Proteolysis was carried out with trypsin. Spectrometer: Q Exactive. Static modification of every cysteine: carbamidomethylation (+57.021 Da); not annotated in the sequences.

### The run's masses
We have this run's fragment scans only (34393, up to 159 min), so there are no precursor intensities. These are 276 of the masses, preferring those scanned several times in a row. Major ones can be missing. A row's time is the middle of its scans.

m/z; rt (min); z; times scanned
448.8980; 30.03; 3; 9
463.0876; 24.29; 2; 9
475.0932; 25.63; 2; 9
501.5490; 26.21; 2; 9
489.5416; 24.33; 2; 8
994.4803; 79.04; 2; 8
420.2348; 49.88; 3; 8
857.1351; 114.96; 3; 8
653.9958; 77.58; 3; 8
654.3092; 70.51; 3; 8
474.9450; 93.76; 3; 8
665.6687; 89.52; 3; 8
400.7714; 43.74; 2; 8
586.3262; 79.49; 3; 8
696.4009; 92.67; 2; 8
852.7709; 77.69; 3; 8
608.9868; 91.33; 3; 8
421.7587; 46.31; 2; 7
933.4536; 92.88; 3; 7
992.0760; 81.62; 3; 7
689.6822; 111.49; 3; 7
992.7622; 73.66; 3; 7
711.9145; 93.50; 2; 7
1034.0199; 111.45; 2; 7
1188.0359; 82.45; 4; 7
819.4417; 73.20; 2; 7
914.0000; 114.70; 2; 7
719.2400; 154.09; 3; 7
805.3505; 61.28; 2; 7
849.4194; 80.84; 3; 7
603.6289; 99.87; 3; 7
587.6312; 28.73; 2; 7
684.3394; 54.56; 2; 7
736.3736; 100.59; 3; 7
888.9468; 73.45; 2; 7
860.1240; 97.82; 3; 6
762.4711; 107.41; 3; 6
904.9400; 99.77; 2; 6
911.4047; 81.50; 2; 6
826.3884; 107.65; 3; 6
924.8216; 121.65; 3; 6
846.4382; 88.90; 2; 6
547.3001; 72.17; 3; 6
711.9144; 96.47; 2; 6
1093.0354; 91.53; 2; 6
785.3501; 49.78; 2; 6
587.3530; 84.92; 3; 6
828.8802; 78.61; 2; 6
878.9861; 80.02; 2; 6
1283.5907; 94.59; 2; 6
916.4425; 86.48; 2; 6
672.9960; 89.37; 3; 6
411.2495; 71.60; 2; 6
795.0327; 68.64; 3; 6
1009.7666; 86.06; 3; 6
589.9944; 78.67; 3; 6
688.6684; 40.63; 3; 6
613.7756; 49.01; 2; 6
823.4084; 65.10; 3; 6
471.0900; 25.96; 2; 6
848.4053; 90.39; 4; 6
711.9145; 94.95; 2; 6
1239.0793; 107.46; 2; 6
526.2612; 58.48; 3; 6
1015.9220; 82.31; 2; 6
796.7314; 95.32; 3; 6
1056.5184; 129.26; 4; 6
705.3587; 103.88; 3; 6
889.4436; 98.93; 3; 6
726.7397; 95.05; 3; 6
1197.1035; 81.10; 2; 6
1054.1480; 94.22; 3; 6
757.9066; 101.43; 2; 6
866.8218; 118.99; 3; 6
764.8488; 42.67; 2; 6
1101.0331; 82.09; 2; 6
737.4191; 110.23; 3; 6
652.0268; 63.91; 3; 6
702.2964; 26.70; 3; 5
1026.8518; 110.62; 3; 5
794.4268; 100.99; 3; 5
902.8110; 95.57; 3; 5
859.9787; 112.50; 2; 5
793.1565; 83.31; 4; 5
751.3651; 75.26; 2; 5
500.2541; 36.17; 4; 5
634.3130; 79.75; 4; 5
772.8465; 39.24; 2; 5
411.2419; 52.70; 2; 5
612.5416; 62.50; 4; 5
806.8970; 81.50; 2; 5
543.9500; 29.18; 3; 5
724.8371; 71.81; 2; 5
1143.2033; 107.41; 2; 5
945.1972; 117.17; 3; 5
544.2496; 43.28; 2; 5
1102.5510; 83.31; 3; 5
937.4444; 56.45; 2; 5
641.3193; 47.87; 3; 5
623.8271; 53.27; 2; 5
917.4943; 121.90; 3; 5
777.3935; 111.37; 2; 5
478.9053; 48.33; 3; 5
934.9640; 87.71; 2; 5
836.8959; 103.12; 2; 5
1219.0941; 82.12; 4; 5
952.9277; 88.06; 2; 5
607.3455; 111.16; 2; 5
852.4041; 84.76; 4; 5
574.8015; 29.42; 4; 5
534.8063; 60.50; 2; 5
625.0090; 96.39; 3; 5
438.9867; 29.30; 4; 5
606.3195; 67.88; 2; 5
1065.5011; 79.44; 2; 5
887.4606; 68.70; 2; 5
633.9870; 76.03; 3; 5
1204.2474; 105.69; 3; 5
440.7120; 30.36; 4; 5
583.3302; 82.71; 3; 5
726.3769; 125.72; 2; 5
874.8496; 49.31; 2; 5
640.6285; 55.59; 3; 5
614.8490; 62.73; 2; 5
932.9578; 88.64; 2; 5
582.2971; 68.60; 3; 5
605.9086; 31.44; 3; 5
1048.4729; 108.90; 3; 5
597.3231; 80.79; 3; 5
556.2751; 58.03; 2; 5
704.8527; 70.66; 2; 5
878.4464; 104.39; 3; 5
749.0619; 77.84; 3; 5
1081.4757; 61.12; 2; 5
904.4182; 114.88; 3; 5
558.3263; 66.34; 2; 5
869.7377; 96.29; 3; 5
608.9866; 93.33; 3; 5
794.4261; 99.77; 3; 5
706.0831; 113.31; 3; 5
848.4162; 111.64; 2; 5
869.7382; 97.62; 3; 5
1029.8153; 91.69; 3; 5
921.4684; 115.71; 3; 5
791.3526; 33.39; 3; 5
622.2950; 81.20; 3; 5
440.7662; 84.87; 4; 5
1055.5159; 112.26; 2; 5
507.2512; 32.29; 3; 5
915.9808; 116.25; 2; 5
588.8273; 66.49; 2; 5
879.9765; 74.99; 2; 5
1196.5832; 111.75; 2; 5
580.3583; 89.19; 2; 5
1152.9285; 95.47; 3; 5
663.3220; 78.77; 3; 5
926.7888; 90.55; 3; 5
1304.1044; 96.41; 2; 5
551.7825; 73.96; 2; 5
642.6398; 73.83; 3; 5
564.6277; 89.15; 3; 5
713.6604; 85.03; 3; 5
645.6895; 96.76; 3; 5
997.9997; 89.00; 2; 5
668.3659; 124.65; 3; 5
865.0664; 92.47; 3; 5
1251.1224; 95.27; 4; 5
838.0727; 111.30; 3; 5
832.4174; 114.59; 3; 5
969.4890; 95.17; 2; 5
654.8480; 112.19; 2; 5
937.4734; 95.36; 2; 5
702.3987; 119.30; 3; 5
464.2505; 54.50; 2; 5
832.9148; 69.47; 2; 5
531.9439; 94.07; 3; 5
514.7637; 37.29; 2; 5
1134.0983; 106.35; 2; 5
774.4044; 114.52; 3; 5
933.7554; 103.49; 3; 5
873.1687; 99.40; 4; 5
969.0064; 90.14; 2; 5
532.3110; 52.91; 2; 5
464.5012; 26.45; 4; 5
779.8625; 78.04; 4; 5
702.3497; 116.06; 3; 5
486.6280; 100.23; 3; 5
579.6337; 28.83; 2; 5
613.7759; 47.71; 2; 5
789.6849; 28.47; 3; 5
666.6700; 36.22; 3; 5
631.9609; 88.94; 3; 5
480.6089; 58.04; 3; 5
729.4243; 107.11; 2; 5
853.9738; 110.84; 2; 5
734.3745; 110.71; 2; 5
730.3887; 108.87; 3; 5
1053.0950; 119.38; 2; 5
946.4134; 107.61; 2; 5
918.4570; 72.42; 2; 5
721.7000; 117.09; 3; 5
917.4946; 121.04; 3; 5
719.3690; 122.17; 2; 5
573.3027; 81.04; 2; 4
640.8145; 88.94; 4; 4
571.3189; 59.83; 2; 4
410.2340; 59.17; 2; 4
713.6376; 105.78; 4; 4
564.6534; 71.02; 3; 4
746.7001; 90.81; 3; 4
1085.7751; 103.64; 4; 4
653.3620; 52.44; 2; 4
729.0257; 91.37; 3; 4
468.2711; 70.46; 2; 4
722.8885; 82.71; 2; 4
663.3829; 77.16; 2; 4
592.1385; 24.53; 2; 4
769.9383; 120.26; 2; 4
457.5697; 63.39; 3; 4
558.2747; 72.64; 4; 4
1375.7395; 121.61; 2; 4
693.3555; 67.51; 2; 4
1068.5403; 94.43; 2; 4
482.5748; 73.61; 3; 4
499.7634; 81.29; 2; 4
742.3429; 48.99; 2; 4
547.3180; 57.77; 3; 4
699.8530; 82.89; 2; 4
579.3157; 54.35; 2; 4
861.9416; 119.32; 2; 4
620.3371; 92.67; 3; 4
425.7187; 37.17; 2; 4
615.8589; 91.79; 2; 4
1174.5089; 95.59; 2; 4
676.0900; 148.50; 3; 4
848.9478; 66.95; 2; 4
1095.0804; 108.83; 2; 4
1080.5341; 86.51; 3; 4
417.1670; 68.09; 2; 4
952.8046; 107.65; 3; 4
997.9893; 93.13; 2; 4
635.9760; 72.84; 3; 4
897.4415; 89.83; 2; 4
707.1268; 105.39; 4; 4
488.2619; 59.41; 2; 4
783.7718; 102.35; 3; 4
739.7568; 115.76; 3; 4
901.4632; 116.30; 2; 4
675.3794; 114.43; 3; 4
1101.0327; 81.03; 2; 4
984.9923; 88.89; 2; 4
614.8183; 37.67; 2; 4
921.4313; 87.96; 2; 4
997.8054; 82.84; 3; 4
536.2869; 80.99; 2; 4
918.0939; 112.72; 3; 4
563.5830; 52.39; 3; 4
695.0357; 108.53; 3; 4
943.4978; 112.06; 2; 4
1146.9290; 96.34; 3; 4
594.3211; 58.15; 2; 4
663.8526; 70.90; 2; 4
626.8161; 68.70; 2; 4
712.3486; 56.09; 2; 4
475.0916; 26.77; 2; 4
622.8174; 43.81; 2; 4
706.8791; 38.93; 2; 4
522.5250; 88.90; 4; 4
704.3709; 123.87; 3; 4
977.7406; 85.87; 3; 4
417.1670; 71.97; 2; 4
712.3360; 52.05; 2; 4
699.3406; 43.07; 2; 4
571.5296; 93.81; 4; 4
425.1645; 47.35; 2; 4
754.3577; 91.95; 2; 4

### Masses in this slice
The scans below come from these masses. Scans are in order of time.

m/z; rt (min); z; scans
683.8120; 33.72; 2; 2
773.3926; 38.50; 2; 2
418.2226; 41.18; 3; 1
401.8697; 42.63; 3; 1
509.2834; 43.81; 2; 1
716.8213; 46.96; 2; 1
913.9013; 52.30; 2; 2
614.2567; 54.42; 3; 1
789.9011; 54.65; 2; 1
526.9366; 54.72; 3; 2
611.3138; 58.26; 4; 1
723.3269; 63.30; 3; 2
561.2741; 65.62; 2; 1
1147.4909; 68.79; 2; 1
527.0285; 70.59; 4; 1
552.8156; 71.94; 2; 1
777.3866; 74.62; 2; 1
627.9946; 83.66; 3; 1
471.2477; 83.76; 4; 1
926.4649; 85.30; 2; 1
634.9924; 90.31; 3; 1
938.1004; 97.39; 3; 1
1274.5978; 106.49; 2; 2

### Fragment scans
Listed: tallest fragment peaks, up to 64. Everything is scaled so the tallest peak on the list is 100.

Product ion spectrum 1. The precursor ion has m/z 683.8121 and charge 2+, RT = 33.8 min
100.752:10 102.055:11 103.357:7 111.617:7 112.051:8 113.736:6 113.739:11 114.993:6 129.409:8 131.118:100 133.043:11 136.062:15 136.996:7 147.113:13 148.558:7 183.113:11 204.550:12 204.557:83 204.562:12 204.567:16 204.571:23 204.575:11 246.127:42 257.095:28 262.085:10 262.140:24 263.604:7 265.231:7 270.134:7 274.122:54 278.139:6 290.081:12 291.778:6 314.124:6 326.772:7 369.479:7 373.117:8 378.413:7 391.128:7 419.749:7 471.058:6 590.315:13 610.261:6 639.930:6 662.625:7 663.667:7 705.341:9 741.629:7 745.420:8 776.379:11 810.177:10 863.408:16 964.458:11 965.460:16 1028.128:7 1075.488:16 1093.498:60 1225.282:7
Peak assignments: y1 +K 147.113 | y2 +D 262.140 | y5 +NTI 590.315 | y6 +D 705.341 | y7 +A 776.379 | y8 +S 863.408 | y9 +T 964.458 | y10 +E 1093.498 | b2 +LC 274.122 | y10-H2O 1075.488 | a2 246.127 | internal-CET-H2O 373.117 | internal-CET 391.128 | Imm-E 102.055 | Imm-C(cam) 133.043
Match: LCETSADNTIDK (prob. 99%)

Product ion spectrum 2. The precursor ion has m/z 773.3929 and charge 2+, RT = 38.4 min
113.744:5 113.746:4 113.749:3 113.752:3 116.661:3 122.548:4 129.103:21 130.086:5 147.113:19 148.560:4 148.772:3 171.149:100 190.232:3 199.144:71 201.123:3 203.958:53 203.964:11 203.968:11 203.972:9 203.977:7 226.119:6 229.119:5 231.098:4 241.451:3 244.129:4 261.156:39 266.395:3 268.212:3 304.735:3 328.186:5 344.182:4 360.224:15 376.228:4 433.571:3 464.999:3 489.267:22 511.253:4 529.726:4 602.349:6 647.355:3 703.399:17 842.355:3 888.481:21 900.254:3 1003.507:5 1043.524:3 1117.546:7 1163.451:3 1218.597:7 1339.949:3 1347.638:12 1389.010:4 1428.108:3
Peak assignments: y1 +K 147.113 | y2 +N 261.156 | y3 +V 360.224 | y4 +E 489.267 | y5 +I 602.349 | y6 +T 703.399 | y8 +GQ 888.481 | y9 +D 1003.507 | y10 +N 1117.546 | y11 +T 1218.597 | y12 +E 1347.638 | b2 +VV 199.144 | b3 +E 328.186 | y1-H2O 129.103 | y1-NH3 130.086 | y2-NH3 244.129 | a2 171.149 | internal-VE-CO 201.123 | internal-VE 229.119 | internal-ET 231.098 | internal-TIE 344.182
Match: VVETNDGQTIEVNK (prob. 99%)

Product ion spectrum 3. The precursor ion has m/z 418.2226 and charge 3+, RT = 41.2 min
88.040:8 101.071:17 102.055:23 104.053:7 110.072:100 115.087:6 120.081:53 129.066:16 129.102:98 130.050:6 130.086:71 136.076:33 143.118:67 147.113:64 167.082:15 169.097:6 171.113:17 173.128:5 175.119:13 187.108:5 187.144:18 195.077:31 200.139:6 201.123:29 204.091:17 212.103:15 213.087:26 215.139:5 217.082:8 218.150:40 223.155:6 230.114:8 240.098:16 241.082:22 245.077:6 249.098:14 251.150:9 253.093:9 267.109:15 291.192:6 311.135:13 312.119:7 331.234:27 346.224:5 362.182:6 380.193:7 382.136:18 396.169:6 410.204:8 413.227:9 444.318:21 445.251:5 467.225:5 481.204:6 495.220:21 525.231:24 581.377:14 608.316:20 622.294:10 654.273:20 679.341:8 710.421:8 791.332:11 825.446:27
Peak assignments: y1 +K 147.113 | y2 +A 218.150 | y3 +L 331.234 | y4 +I 444.318 | y5 +H 581.377 | y5 2+ 291.192 | y6 +E 710.421 | y7 +D 825.446 | y7 2+ 413.227 | y1-H2O 129.102 | y1-NH3 130.086 | y2-H2O 200.139 | y2-NH3 201.123 | b2-H2O 240.098 | b2-NH3 241.082 | b3-H2O 311.135 | b3-NH3 312.119 | b4-H2O 410.204 | b5-H2O 525.231 | b6-H2O 654.273 | b7-H2O 791.332 | b7-H2O 2+ 396.169 | a1 101.071 | a2 230.114 | internal-AV-CO 143.118 | internal-AV 171.113 | internal-DE-CO 217.082 | internal-HI-CO 223.155 | internal-DE 245.077 | internal-EH-H2O 249.098 | internal-HI 251.150 | internal-EH 267.109 | internal-EHI-H2O 362.182 | internal-EHI 380.193 | internal-DEH 382.136 | internal-VDEH 481.204 | internal-DEHI 495.220 | Imm-D 88.040 | Imm-E 102.055 | Imm-H 110.072
Match: QEAVDEHILAK (prob. 99%)

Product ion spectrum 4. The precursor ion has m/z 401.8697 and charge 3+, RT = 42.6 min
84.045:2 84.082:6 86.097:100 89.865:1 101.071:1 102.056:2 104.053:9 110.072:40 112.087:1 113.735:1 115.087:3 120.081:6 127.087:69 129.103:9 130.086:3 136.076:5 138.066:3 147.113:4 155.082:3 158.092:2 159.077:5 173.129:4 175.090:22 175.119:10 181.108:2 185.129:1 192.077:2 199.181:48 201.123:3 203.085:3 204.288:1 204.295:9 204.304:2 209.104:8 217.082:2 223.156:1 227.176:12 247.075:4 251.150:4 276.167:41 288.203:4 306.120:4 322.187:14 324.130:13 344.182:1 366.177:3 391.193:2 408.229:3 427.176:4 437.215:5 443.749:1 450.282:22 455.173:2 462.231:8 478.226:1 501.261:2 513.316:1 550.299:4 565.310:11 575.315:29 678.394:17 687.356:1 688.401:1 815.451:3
Peak assignments: y1 +K 147.113 | y3 +FR 450.282 | y4 +D 565.310 | y5 +L 678.394 | y6 +H 815.451 | y6 2+ 408.229 | y7 2+ +A 443.749 | y8 2+ +D 501.261 | b2 +AM 203.085 | y1-H2O 129.103 | y1-NH3 130.086 | a2 175.090 | internal-AH-CO 181.108 | internal-AH 209.104 | internal-HL-CO 223.156 | internal-MD 247.075 | internal-HL 251.150 | internal-AHL 322.187 | internal-DAH 324.130 | internal-HLD 366.177 | internal-DAHL 437.215 | internal-MDAH 455.173 | Imm-K-NH3 84.082 | Imm-L/I 86.097 | Imm-M 104.053 | Imm-H 110.072 | Imm-R-NH3 112.087 | Imm-F 120.081
Match: AMDAHLDFRK (prob. 99%)

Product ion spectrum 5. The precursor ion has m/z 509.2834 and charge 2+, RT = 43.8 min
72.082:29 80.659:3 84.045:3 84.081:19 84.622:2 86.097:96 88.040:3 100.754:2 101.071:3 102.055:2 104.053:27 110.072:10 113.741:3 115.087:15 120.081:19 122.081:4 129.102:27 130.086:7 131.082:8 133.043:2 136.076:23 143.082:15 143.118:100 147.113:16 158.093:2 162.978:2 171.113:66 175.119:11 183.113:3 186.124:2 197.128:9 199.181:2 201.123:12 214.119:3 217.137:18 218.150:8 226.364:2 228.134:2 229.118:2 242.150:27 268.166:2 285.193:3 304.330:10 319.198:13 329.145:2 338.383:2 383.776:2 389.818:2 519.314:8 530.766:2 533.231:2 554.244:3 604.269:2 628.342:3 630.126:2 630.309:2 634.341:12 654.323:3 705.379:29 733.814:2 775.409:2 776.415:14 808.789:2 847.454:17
Peak assignments: y1 +K 147.113 | y2 +A 218.150 | y3 +T 319.198 | y5 +SL 519.314 | y6 +D 634.341 | y7 +A 705.379 | y8 +A 776.415 | y9 +A 847.454 | b2 +GL 171.113 | b3 +A 242.150 | y1-H2O 129.102 | y1-NH3 130.086 | y2-NH3 201.123 | a2 143.118 | internal-AA-CO 115.087 | internal-AA 143.082 | internal-AAA 214.119 | internal-AAAD 329.145 | Imm-K-NH3 84.081 | Imm-L/I 86.097 | Imm-D 88.040
Match: GLAAADSLTAK (prob. 99%)

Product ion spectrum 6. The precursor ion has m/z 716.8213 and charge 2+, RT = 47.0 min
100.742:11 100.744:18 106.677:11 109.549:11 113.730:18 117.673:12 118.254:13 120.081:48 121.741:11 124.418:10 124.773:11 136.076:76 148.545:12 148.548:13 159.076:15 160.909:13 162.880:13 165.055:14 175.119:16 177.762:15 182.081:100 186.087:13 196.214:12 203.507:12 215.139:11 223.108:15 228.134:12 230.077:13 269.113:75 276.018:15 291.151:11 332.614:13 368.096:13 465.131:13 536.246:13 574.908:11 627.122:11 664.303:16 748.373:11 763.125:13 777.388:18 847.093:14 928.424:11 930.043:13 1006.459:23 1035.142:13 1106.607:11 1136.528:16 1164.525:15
Peak assignments: y1 +Y 182.081 | y2 +S 269.113 | b4 536.246 | b5 +Q 664.303 | b6 +L 777.388 | b8 +ND 1006.459 | b10 +SA 1164.525 | a10 1136.528 | Imm-Y 136.076
Match: SREYQLNDSASY (prob. 99%)

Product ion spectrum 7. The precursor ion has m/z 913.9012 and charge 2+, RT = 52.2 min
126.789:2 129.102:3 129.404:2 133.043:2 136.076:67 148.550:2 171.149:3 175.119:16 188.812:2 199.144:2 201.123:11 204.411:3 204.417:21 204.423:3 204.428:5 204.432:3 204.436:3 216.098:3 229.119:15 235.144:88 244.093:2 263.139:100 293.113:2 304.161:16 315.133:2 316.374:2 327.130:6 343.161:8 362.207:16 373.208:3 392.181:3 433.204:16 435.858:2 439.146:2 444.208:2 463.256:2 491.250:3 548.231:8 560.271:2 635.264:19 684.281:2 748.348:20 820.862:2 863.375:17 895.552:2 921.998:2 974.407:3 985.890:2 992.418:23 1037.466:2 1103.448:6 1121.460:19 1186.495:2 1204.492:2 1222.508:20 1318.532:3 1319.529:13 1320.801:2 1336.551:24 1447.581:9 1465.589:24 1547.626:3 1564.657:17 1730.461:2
Peak assignments: y1 +R 175.119 | y2 +E 304.161 | y3 +E 433.204 | y4 +D 548.231 | y5 +S 635.264 | y6 +L 748.348 | y7 +D 863.375 | y8 +E 992.418 | y9 +E 1121.460 | y10 +T 1222.508 | y11 +N 1336.551 | y12 +E 1465.589 | y13 +V 1564.657 | b2 +YV 263.139 | b3 +V 362.207 | b4 +E 491.250 | y8-H2O 974.407 | y9-H2O 1103.448 | y10-H2O 1204.492 | y11-H2O 1318.532 | y11-NH3 1319.529 | y12-H2O 1447.581 | y13-NH3 1547.626 | a2 235.144 | a4 463.256 | internal-VV-CO 171.149 | internal-VV 199.144 | internal-LS 201.123 | internal-NT 216.098 | internal-VE 229.119 | internal-EN 244.093 | internal-VEN 343.161 | internal-VENT 444.208 | Imm-Y 136.076
Match: YVVENTEEDLSDEER (prob. 99%)

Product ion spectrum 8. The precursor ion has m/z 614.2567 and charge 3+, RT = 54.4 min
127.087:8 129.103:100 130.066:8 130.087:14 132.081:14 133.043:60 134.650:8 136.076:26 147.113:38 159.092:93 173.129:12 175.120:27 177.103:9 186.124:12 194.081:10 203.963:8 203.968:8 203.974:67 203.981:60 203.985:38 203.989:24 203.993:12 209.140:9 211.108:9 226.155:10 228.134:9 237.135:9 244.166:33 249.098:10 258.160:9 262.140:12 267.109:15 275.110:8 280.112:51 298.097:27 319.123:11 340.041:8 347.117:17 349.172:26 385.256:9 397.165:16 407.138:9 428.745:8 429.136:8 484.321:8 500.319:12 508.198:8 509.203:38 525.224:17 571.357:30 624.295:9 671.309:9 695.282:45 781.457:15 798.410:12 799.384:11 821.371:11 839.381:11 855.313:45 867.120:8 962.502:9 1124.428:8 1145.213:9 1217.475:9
Peak assignments: y1 +K 147.113 | y2 +D 262.140 | y3 +S 349.172 | y4 +C 509.203 | y5 +W 695.282 | y6 +C 855.313 | y10 1217.475 | b2 +VQ 228.134 | b4 +CH 525.224 | b5 +V 624.295 | b8 +ASG 839.381 | y1-H2O 129.103 | y1-NH3 130.087 | b2-NH3 211.108 | b4-NH3 508.198 | b8-H2O 821.371 | internal-CHV 397.165 | Imm-C(cam) 133.043 | Imm-W 159.092
Match: VQCHVASGFCWCSDK (prob. 99%)

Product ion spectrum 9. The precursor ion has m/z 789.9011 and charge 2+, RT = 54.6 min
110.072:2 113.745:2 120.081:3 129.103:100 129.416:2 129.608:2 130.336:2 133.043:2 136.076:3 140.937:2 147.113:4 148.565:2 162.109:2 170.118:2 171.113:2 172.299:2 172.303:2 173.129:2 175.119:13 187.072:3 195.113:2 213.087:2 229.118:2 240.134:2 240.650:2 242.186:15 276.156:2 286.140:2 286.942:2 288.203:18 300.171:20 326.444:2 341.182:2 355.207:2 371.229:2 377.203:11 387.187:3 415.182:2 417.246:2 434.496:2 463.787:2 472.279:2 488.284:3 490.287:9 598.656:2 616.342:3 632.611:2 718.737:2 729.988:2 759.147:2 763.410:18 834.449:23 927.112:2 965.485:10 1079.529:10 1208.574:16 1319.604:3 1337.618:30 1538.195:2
Peak assignments: y1 +R 175.119 | y2 +I 288.203 | y3 +E 417.246 | y4 +A 488.284 | y5 +Q 616.342 | y6 +F 763.410 | y7 +A 834.449 | y8 +M 965.485 | y9 +N 1079.529 | y10 +E 1208.574 | y11 +E 1337.618 | b2 +IK 242.186 | b3 +E 371.229 | y11-H2O 1319.604 | internal-KEE 387.187 | Imm-F 120.081
Match: IKEENMAFQAEIR (prob. 99%)

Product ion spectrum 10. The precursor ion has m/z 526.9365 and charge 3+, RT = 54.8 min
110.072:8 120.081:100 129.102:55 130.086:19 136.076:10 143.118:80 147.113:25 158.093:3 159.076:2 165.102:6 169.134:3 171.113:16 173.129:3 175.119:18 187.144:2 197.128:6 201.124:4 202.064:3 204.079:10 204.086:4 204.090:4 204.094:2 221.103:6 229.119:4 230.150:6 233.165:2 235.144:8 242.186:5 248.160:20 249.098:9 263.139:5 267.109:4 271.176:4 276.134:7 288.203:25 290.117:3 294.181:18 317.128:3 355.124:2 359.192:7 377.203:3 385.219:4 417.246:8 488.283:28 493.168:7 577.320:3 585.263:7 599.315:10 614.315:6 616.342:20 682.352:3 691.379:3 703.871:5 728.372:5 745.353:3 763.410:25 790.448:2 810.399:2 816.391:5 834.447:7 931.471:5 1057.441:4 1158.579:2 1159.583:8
Same neutral mass as scan 9, in a different charge state and at about the same time. Recurring here: scan 9's b2, y1, y2, y3, y4, y5, y6 and y7.
Peak assignments: y1 +R 175.119 | y2 +I 288.203 | y3 +E 417.246 | y4 +A 488.283 | y5 +Q 616.342 | y6 +F 763.410 | y7 +A 834.447 | b2 +IK 242.186 | b5 +EEN 614.315 | b6 +M 745.353 | b7 +A 816.391 | y1-NH3 158.093 | y2-NH3 271.176 | y5-NH3 599.315 | internal-NMA 317.128 | Imm-F 120.081
Match: IKEENMAFQAEIR (prob. 99%)

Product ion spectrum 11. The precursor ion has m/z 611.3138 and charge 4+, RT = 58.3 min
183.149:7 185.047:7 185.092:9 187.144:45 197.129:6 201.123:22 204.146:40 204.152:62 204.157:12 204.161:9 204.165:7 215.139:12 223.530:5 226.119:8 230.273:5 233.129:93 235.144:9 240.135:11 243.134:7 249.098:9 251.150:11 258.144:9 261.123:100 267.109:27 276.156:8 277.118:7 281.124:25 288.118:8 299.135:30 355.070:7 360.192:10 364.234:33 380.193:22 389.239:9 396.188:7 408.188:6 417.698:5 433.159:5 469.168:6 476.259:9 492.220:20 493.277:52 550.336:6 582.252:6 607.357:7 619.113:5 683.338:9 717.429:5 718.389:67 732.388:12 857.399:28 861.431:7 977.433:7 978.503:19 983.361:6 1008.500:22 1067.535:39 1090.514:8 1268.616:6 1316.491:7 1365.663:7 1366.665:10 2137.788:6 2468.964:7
Peak assignments: y2 +EK 276.156 | y3 +I 389.239 | y7 857.399 | y9 +PI 1067.535 | y11 +SN 1268.616 | y12 +P 1365.663 | y12 2+ 683.338 | b3 +ILH 364.234 | b4 +E 493.277 | b6 +PQ 718.389 | b8 +PY 978.503 | y2-H2O 258.144 | internal-PSN-H2O 281.124 | internal-PSN 299.135 | internal-PYV 360.192 | internal-LHE 380.193 | internal-PSNP 396.188 | internal-HESD 469.168 | internal-HEPQ 492.220 | y12 isotope 1366.665
Match: ILHEPQPYVPSNPIHESDIEK (prob. 99%)

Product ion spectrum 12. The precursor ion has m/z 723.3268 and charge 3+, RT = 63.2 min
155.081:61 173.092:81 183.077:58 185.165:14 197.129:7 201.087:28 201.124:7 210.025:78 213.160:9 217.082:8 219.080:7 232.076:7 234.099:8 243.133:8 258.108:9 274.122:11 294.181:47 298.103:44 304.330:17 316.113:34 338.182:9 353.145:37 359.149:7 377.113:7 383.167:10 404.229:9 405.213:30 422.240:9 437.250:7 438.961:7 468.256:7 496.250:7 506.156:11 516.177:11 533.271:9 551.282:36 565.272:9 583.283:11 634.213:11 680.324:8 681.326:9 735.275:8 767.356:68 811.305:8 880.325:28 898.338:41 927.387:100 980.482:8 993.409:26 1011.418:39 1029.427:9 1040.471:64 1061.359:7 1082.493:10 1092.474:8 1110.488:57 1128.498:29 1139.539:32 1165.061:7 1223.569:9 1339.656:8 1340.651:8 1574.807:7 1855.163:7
Peak assignments: y2 +FK 294.181 | y3 +Q 422.240 | y4 +E 551.282 | y5 +E 680.324 | y6 +S 767.356 | y7 +C 927.387 | y8 +I 1040.471 | y9 +V 1139.539 | y11 +SL 1339.656 | b2 +EA 201.087 | b3 +D 316.113 | b10 1029.427 | b11 +V 1128.498 | y3-H2O 404.229 | y3-NH3 405.213 | y4-H2O 533.271 | b2-H2O 183.077 | b3-H2O 298.103 | b5-H2O 516.177 | b8-H2O 811.305 | b9-H2O 898.338 | b11-H2O 1110.488 | b12-H2O 1223.569 | a2 173.092 | internal-LV-CO 185.165 | internal-SL 201.124 | internal-LV 213.160 | internal-SE 217.082 | internal-MS 219.080 | internal-EQ 258.108 | internal-IC 274.122 | internal-HSL 338.182 | internal-CSE 377.113 | internal-SGTH 383.167 | internal-HSLV 437.250 | internal-CSEE 506.156 | y11 isotope 1340.651
Match: EADMSGTHSLVICSEEQFK (prob. 99%)

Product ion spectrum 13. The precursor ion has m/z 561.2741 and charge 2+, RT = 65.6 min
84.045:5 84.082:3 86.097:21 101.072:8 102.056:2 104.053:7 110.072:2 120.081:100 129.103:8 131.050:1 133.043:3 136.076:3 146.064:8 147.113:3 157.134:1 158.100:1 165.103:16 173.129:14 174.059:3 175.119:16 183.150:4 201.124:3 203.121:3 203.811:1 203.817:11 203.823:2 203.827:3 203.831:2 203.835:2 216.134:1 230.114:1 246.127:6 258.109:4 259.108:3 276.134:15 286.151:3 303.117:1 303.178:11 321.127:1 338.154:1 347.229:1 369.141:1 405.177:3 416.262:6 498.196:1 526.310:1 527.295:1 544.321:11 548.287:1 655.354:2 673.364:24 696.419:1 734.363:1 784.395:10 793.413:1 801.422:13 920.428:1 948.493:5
Peak assignments: y1 +R 175.119 | y2 +Q 303.178 | y3 +I 416.262 | y4 +Q 544.321 | y5 +E 673.364 | y6 +Q 801.422 | y7 +F 948.493 | b1 +[Acetyl]-M 174.059 | b2 +F 321.127 | y2-NH3 286.151 | y4-H2O 526.310 | y4-NH3 527.295 | y5-H2O 655.354 | y6-NH3 784.395 | b2-H2O 303.117 | a1 146.064 | internal-QE-CO 230.114 | internal-QE 258.109 | internal-FQ 276.134 | internal-FQE 405.177 | Imm-E-H2O 84.045 | Imm-L/I 86.097 | Imm-Q 101.072 | Imm-E 102.056 | Imm-M 104.053 | Imm-F 120.081
Match: [Acetyl]-MFQEQIQR (prob. 99%)

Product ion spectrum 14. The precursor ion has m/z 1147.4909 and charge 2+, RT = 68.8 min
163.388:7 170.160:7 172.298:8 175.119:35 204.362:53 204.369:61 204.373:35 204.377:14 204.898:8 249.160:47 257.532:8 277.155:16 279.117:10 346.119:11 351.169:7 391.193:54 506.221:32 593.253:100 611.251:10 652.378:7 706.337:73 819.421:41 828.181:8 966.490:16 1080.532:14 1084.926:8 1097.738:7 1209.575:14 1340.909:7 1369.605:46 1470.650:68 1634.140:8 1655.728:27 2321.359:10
Peak assignments: y1 +R 175.119 | y3 +SE 391.193 | y4 +D 506.221 | y5 +S 593.253 | y6 +L 706.337 | y7 +L 819.421 | y8 +F 966.490 | y9 +N 1080.532 | y10 +E 1209.575 | y11 +C 1369.605 | y12 +T 1470.650 | y14 +GQ 1655.728 | b2 +IY 277.155 | a2 249.160 | internal-CGQ 346.119
Match: IYSDCGQTCENFLLSDSER (prob. 99%)

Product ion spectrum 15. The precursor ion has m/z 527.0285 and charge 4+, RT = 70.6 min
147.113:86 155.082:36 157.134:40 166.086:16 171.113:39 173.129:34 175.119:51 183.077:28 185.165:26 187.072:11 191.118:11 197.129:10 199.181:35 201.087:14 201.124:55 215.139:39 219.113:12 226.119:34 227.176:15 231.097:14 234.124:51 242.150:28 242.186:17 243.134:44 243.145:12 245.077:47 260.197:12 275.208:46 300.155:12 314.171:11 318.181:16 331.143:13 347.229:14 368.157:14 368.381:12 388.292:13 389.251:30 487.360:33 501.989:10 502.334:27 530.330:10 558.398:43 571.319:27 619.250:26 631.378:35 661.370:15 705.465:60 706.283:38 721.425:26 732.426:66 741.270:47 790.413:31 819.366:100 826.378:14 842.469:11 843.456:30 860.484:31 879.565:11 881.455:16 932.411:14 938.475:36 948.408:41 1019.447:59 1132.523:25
Peak assignments: y1 +K 147.113 | y2 +K 275.208 | y3 +N 389.251 | y4 +L 502.334 | y5 +E 631.378 | y6 +T 732.426 | y7 +Q 860.484 | b2 +LS 201.124 | b7 819.366 | b10 +LEA 1132.523 | y7-H2O 842.469 | y7-NH3 843.456 | a2 173.129 | internal-LEA 314.171
Match: LSMRDSELEALQTELNKK (prob. 98%)

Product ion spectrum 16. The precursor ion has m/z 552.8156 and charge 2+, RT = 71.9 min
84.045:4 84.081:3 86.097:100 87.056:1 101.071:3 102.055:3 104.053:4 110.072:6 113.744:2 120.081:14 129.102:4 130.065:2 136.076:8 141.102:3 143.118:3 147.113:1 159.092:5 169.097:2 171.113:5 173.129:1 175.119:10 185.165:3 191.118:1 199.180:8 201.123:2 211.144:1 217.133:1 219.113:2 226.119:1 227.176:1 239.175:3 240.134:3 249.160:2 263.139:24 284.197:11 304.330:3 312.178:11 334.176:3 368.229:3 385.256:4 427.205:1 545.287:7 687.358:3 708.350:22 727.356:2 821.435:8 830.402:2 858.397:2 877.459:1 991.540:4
Peak assignments: y1 +R 175.119 | y3 +PI 385.256 | y4 +C 545.287 | y5 +Y 708.350 | y6 +I 821.435 | y8 +GL 991.540 | b2 +LG 171.113 | b3 +L 284.197 | y3-NH3 368.229 | a2 143.118 | internal-LI-CO 199.180 | internal-PI 211.144 | internal-LI 227.176 | Imm-L/I 86.097 | Imm-Y 136.076
Match: LGLIYCPIR (prob. 99%)
Probably co-isolated: DMLRPGGMLFIDHR (3+, m/z 553.28): y2 312.178 | y3 427.205 | y5 687.358 | b7 727.356 | b8 858.397

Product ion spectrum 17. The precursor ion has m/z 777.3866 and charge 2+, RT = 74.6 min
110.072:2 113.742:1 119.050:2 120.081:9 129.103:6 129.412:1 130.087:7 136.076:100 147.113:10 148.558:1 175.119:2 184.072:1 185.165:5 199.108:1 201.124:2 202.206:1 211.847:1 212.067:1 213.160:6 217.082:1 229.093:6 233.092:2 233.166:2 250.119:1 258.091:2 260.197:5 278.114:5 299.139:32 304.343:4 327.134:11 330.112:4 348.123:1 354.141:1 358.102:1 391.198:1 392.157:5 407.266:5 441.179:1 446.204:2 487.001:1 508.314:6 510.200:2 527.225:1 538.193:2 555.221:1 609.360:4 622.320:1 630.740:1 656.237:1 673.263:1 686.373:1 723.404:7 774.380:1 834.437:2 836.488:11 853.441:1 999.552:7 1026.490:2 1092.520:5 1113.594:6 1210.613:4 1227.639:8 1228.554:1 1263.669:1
Peak assignments: y1 +K 147.113 | y2 +I 260.197 | y3 +F 407.266 | y4 +T 508.314 | y5 +T 609.360 | y6 +N 723.404 | y7 +L 836.488 | y8 +Y 999.552 | y9 +N 1113.594 | y10 +N 1227.639 | b2 +YY 327.134 | b3 +N 441.179 | b4 +N 555.221 | y1-H2O 129.103 | y1-NH3 130.087 | y10-NH3 1210.613 | b4-NH3 538.193 | a2 299.139 | a4 527.225 | internal-NN 229.093 | internal-YN-CO 250.119 | internal-YN 278.114 | internal-NYL 391.198 | internal-YNN 392.157 | Imm-F 120.081 | Imm-Y 136.076
Match: YYNNYLNTTFIK (prob. 99%)

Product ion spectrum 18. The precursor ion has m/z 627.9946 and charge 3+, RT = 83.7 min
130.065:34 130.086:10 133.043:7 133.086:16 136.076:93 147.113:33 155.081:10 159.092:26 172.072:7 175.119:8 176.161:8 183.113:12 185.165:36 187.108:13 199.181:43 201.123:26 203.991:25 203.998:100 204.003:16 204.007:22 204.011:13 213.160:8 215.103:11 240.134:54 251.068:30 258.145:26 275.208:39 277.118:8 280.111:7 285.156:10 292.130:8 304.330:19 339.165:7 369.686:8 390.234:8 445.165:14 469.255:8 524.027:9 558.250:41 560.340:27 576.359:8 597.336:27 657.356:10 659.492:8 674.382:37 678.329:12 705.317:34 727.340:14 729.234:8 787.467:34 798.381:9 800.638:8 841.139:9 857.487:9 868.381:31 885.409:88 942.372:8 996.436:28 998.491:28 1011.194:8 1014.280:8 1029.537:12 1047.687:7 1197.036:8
Peak assignments: y1 +K 147.113 | y2 +K 275.208 | y3 +D 390.234 | y5 +GL 560.340 | y6 +N 674.382 | y7 +L 787.467 | b3 +CFH 445.165 | b4 +I 558.250 | b5 +F 705.317 | b6 +Y 868.381 | b7 +Q 996.436 | y1-NH3 130.086 | y3-NH3 2+ 187.108 | y6-NH3 657.356 | a1 133.043 | a2 280.111 | internal-LNG 285.156 | Imm-Y 136.076
Match: CFHIFYQVLNGLDKK (prob. 99%)

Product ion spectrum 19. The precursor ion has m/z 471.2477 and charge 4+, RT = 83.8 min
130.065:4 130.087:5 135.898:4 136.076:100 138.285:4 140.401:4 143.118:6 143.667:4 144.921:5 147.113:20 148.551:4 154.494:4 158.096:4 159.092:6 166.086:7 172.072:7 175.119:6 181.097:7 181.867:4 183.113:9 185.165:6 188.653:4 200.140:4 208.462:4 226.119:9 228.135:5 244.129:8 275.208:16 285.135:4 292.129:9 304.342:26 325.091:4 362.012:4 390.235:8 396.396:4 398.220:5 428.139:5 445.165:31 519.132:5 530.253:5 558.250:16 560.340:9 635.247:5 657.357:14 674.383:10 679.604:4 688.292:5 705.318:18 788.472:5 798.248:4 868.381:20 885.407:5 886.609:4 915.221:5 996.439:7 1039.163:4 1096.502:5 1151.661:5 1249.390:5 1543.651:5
The same neutral mass as scan 18, at another charge and at about the same time. The peaks in common include that scan's b5, b6, b7, y1, y2, y3, y5 and y6.
Peak assignments: y1 +K 147.113 | y2 +K 275.208 | y3 +D 390.235 | y5 +GL 560.340 | y6 +N 674.383 | b3 +CFH 445.165 | b4 +I 558.250 | b5 +F 705.318 | b6 +Y 868.381 | b7 +Q 996.439 | y1-NH3 130.087 | y6-NH3 657.357 | a4 530.253 | internal-NG 172.072 | internal-QV-CO 200.140 | internal-QV 228.135 | internal-DK 244.129 | internal-FH 285.135 | internal-YQ 292.129 | internal-FHI 398.220 | Imm-Y 136.076
Match: CFHIFYQVLNGLDKK (prob. 99%)

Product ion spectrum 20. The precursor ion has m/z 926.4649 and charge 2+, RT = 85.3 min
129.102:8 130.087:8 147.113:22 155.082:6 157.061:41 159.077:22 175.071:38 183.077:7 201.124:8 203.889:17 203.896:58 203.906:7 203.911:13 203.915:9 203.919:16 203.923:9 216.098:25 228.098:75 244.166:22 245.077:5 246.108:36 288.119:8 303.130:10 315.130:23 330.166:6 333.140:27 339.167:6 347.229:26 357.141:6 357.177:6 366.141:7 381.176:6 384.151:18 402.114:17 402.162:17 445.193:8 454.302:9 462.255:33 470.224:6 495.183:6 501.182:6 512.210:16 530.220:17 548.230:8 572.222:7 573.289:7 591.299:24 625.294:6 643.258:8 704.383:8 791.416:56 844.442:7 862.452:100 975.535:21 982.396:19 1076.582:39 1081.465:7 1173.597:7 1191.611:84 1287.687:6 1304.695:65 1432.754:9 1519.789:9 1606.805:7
Peak assignments: y1 +K 147.113 | y3 +SL 347.229 | y4 +D 462.255 | y5 +E 591.299 | y6 +L 704.383 | y7 +S 791.416 | y8 +A 862.452 | y9 +I 975.535 | y10 +T 1076.582 | y11 +D 1191.611 | y12 +L 1304.695 | y13 +Q 1432.754 | y14 +S 1519.789 | y15 +S 1606.805 | b2 +SS 175.071 | b3 +A 246.108 | b4 +S 333.140 | b6 +SQ 548.230 | y1-H2O 129.102 | y1-NH3 130.087 | y5-H2O 573.289 | y8-H2O 844.442 | y11-H2O 1173.597 | b2-H2O 157.061 | b3-H2O 228.098 | b4-H2O 315.130 | b5-H2O 402.162 | b6-H2O 530.220 | internal-SA 159.077 | internal-SL 201.124 | internal-SQ 216.098 | internal-ED 245.077 | internal-SSQ 303.130 | internal-LDT 330.166 | internal-QLD 357.177 | internal-SLED 445.193
Match: SSASSQLDTIASLEDSLK (prob. 99%)

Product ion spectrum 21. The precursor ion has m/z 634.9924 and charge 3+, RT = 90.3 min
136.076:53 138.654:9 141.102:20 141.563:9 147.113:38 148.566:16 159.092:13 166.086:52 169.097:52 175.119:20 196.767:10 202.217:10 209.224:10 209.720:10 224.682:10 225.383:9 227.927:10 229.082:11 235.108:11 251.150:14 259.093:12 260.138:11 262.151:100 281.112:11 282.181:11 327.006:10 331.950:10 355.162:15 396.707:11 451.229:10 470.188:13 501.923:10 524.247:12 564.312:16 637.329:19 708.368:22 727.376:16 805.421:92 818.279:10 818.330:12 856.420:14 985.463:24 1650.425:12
Peak assignments: y1 +R 175.119 | y2 +S 262.151 | y4 +FD 524.247 | y5 +L 637.329 | y6 +A 708.368 | y7 +P 805.421 | b2 +LH 251.150 | b4 +AE 451.229 | b5 +L 564.312 | b6 +Y 727.376 | b7 +E 856.420 | b8 +E 985.463 | internal-PA-CO 141.102 | internal-PA 169.097 | internal-EE 259.093 | internal-LPA 282.181 | Imm-Y 136.076
Match: LHAELYEELPALFDSR (prob. 99%)

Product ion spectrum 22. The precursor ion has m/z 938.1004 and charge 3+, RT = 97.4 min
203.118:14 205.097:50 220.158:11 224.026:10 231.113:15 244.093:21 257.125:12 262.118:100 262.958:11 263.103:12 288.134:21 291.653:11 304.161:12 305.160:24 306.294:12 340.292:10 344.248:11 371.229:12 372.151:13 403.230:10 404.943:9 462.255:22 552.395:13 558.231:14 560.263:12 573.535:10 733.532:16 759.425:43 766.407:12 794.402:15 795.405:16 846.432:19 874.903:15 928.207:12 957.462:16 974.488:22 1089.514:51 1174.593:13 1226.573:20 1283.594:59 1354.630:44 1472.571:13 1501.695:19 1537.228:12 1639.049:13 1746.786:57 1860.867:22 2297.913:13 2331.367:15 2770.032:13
Peak assignments: y2 +ER 304.161 | y3 +V 403.230 | y8 846.432 | y9 +Q 974.488 | y10 +D 1089.514 | y11 +H 1226.573 | y12 +G 1283.594 | y13 +A 1354.630 | y14 +F 1501.695 | y17 +GGM 1746.786 | b2 +GF 205.097 | b3 +G 262.118 | y9-NH3 957.462 | b7-H2O 558.231 | internal-DQ 244.093 | internal-GAGA 257.125 | internal-DF 263.103
Match: GFGAGADFVMLGGMFAGHDQSGGELVER (prob. 90%)

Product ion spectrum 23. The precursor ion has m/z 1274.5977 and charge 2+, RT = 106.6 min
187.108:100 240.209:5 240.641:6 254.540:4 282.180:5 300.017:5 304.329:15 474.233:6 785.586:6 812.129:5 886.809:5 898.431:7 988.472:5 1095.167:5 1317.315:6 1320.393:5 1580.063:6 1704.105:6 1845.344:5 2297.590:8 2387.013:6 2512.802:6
Peak assignments: none made
Match: unknown

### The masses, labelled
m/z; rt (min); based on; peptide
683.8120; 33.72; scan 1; LCETSADNTIDK
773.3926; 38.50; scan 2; VVETNDGQTIEVNK
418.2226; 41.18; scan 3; QEAVDEHILAK
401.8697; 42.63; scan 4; AMDAHLDFRK
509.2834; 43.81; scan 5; GLAAADSLTAK
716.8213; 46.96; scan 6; SREYQLNDSASY
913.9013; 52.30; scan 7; YVVENTEEDLSDEER
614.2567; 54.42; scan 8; VQCHVASGFCWCSDK
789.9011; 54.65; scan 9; IKEENMAFQAEIR
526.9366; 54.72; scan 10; IKEENMAFQAEIR
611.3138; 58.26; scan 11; ILHEPQPYVPSNPIHESDIEK
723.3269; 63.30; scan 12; EADMSGTHSLVICSEEQFK
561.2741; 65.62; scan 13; [Acetyl]-MFQEQIQR
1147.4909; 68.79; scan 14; IYSDCGQTCENFLLSDSER
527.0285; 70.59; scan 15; LSMRDSELEALQTELNKK
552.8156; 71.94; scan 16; LGLIYCPIR
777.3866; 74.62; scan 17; YYNNYLNTTFIK
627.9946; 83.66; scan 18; CFHIFYQVLNGLDKK
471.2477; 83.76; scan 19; CFHIFYQVLNGLDKK
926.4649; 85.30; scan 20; SSASSQLDTIASLEDSLK
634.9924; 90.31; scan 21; LHAELYEELPALFDSR
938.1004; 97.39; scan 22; GFGAGADFVMLGGMFAGHDQSGGELVER
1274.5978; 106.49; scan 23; no label